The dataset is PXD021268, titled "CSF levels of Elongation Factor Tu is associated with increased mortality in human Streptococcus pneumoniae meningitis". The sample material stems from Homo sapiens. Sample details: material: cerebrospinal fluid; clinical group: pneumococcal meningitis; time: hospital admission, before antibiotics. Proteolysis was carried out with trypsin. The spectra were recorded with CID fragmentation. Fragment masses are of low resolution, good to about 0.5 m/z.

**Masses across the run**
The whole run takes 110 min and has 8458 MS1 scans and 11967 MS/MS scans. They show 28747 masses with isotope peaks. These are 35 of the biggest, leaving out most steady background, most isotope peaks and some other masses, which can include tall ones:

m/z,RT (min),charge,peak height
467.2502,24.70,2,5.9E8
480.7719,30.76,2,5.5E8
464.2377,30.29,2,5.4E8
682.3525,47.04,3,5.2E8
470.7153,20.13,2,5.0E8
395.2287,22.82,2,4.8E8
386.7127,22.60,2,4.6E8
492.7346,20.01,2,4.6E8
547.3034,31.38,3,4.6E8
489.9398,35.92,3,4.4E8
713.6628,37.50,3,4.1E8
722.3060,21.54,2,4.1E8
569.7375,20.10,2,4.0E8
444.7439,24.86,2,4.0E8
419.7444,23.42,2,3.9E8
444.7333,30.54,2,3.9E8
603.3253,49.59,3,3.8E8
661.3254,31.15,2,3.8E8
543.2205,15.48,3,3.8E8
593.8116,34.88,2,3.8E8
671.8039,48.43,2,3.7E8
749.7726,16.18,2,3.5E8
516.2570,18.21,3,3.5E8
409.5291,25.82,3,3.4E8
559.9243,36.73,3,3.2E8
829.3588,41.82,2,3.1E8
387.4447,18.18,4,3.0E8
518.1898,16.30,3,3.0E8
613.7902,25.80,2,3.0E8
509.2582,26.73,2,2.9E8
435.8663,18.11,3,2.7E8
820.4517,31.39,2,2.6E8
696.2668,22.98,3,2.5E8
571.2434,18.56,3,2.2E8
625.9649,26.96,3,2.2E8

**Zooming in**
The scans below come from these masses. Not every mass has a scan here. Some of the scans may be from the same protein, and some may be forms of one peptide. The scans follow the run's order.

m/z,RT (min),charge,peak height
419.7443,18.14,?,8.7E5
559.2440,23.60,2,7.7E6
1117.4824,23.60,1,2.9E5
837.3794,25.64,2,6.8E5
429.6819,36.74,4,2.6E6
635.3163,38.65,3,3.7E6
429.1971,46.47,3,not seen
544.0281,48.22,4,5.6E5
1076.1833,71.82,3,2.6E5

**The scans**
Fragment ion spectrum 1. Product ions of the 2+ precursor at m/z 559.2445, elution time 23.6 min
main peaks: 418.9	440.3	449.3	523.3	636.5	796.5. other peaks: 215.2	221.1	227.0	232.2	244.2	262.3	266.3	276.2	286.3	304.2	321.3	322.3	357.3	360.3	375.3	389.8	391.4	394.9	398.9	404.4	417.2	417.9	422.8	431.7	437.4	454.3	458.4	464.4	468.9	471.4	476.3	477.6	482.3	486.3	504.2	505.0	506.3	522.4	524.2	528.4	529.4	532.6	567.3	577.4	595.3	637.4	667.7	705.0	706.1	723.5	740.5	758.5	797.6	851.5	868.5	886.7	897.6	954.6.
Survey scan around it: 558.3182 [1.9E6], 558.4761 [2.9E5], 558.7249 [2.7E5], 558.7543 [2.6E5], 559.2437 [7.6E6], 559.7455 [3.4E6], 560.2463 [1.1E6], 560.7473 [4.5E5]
Marked peaks:
221.1: b2+
232.2: y2+
262.3: y4++
304.2: b3-H2O+
322.3: b3+
360.3: y3+
398.9: y6++
440.3: y7-H2O++
449.3: y7++
454.3: a4+
468.9: y8-H2O++
482.3: b4+
506.3: y4-NH3+
523.3: y4+
524.2: y4+ iso1
577.4: b5-H2O+
595.3: b5+
636.5: y5+
637.4: y5+ iso1
740.5: b6-H2O+
758.5: b6+
796.5: y6+
797.6: y6+ iso1
868.5: b7-H2O+
886.7: b7+
897.6: y7+
954.6: y8+
Possible sequences:
#1 YGTC[Carbamidomethyl]IYQGR, probability 0.99
Protein: Neutrophil defensin 3 (DEFA3, P59666) (or a close relative)

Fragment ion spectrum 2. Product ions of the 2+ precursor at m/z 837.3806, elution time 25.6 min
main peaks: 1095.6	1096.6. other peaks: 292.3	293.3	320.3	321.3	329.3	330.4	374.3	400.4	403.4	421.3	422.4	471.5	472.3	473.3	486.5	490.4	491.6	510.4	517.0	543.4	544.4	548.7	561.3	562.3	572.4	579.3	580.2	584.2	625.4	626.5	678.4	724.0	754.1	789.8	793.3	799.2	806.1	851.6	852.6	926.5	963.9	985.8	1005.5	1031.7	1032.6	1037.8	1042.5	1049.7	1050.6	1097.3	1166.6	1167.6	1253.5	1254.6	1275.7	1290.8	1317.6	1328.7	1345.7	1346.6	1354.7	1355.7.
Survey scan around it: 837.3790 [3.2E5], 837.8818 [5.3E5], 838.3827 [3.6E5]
Marked peaks:
292.3: a2+
320.3: b2+
329.3: y3+
400.4: y4+
403.4: b3-H2O+
421.3: b3+
422.4: b3+ iso1
490.4: b4-H2O+
510.4: y5-H2O+
548.7: y10++
561.3: b5-H2O+
579.3: b5+
580.2: b5+ iso1
625.4: y6+
626.5: y6+ iso1
851.6: y8+
1095.6: y10+
1166.6: y11+
1253.5: y12+
1328.7: b12-NH3+
1345.7: b12+
1354.7: y13+
Possible sequences:
#1 [Carbamidomethyl]-YVTSAPM[Oxidation]PEPQAPGR, probability 0.65
Protein: Immunoglobulin heavy constant mu (IGHM, P01871) (or a close relative), if the peptide is right

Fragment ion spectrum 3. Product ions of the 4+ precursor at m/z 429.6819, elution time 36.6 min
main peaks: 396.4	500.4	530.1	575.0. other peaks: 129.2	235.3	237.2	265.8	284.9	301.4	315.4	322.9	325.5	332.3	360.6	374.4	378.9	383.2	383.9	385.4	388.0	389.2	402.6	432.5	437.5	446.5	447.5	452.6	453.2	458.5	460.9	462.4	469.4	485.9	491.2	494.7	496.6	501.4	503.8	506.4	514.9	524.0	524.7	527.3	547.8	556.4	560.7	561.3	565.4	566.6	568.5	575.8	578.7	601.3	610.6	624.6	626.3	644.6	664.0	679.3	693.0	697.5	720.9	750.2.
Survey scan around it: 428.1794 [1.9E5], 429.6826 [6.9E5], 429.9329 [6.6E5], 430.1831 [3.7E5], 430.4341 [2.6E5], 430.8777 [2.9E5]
Marked peaks: nothing assigned
Possible sequences: not identified

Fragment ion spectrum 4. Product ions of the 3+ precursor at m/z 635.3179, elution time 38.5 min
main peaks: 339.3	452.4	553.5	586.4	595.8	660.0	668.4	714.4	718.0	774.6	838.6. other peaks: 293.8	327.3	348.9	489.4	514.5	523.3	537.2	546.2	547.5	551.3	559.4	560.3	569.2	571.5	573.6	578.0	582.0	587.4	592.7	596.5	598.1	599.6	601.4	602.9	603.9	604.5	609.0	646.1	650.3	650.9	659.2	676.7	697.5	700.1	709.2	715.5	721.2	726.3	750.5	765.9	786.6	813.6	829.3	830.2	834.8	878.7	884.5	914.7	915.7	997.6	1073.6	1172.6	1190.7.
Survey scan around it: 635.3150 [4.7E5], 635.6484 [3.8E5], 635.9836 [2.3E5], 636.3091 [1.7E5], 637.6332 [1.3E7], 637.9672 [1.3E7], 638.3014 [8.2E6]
Marked peaks: nothing assigned
Possible sequences: no confident match

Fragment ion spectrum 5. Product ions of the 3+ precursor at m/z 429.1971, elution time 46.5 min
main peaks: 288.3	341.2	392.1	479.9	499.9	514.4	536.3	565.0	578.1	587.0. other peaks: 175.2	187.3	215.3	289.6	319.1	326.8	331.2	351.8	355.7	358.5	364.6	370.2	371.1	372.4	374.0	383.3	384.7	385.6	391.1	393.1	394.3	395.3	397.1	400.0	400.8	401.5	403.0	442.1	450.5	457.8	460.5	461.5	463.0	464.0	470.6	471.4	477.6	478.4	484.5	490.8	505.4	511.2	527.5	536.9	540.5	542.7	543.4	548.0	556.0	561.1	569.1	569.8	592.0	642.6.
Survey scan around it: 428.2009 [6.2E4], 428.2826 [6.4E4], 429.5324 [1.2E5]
Marked peaks: nothing assigned
Possible sequences: no confident match

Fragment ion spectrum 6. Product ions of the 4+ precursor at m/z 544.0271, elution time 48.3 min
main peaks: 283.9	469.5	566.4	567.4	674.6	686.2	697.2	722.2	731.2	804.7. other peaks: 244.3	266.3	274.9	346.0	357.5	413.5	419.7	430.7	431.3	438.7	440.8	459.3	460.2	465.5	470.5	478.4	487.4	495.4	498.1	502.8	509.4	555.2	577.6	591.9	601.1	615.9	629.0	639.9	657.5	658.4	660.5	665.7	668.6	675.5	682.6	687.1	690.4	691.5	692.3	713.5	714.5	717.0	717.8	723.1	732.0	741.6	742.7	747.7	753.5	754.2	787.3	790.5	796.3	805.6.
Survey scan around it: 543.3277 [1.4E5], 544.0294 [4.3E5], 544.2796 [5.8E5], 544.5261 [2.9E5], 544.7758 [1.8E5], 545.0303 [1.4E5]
Marked peaks:
244.3: y2+
283.9: y5++
419.7: y11+++
469.5: y4+
470.5: y4+ iso1
495.4: y14+++
566.4: y5+
567.4: y5+ iso1
591.9: b12-H2O++
601.1: b12++
629.0: y11++
657.5: y12++
674.6: b13++
686.2: y13++
690.4: b6+
691.5: b6+ iso1
713.5: y6+
714.5: y6+ iso1
722.2: b14-H2O++
731.2: b14++
804.7: b15++
Possible sequences:
#1 C[Carbamidomethyl]PAPELLGGPSVFLFPPKPK and a sodium ion in place of a proton (+21.982 Da), position not fixed by the fragments, probability 0.90
Protein: Immunoglobulin gamma-1 heavy chain (P0DOX5) (or a close relative)

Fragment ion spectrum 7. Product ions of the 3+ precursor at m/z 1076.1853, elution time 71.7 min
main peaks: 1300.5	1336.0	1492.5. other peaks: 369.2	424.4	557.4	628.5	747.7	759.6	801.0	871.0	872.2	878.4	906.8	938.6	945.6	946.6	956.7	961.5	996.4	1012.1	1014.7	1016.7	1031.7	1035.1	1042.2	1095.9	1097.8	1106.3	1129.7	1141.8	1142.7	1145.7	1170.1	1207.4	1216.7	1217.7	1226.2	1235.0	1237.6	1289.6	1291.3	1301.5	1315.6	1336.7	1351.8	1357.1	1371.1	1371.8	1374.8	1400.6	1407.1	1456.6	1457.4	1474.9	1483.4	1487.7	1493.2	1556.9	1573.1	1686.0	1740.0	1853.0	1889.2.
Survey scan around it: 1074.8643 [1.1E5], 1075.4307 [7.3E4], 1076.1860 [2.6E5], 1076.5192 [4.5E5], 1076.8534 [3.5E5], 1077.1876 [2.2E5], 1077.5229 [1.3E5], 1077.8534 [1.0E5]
Marked peaks:
628.5: b7+
945.6: y8+
946.6: y8+ iso1
956.7: b19++
1016.7: y9+
1106.3: b22++
1129.7: y10+
1141.8: b23++
1235.0: b24++
1237.6: b13+
1300.5: y24++
1315.6: y12+
1336.0: y25++
1357.1: b26++
1400.6: b27++
1407.1: y27++
1456.6: y28++
1483.4: b29-H2O++
1487.7: b15+
1492.5: b29++
Possible sequences:
#1 ADEVAAAPEQIAADIPEVVVSLAWDESLAPK with a sodium ion in place of a proton (+21.982 Da) (unlocalised), probability 0.90
Protein: Neutrophil defensin 3 (DEFA3, P59666) (or a close relative)

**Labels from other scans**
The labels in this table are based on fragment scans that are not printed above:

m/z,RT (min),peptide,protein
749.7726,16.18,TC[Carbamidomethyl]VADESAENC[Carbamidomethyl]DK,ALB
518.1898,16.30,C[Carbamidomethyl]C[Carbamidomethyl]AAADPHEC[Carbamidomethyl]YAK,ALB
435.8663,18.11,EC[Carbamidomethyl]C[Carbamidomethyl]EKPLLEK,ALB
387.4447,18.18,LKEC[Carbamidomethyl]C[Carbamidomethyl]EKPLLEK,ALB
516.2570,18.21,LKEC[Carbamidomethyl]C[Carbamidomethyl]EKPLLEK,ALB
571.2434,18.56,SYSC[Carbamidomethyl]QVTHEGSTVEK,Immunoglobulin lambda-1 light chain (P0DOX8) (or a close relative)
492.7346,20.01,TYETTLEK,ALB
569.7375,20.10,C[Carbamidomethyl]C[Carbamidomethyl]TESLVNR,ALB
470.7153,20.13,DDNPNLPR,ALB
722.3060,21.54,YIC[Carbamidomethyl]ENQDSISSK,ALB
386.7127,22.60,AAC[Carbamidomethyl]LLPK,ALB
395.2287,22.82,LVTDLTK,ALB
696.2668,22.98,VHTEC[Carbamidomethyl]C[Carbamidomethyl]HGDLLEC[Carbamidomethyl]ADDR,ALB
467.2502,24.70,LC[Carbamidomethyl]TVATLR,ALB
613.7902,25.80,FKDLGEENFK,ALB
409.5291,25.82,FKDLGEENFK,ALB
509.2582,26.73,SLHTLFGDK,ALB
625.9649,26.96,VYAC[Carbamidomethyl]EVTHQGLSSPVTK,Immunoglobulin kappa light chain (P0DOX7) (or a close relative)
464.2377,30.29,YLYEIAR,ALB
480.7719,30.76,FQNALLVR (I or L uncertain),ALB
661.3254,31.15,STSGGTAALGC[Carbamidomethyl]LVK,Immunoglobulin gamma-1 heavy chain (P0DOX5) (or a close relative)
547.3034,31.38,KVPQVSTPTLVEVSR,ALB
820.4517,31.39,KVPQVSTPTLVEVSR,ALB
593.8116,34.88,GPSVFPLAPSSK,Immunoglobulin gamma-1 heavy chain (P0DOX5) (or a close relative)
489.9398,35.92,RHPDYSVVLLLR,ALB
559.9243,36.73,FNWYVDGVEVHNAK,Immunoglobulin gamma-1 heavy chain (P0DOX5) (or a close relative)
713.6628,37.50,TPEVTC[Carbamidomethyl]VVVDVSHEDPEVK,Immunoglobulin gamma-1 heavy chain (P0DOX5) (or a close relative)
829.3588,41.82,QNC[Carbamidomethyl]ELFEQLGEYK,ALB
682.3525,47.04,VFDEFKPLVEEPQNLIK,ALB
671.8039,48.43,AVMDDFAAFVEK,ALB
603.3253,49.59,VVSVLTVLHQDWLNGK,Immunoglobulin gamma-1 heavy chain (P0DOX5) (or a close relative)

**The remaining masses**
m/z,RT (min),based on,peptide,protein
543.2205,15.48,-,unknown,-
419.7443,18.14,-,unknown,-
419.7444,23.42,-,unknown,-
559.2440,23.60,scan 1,YGTC[Carbamidomethyl]IYQGR,DEFA3 (or a close relative)
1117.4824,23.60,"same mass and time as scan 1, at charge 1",YGTC[Carbamidomethyl]IYQGR,DEFA3 (or a close relative)
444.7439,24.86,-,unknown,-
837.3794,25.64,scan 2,[Carbamidomethyl]-YVTSAPM[Oxidation]PEPQAPGR (uncertain),"IGHM (or a close relative), if the peptide is right"
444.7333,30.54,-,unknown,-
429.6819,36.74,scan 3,unknown,-
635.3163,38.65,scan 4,unknown,-
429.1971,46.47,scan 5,unknown,-
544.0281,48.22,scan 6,C[Carbamidomethyl]PAPELLGGPSVFLFPPKPK with a sodium ion in place of a proton (+21.982 Da); the site is not settled,Immunoglobulin gamma-1 heavy chain (P0DOX5) (or a close relative)
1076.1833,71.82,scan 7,ADEVAAAPEQIAADIPEVVVSLAWDESLAPK with a sodium ion in place of a proton (+21.982 Da) (unlocalised),DEFA3 (or a close relative)

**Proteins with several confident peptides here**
- Scans 1 and 7: 2 peptides of Neutrophil defensin 3 (DEFA3, P59666). These scans cover residues 26-56 and 80-88 of its 94 residues. Each could also come from a close relative.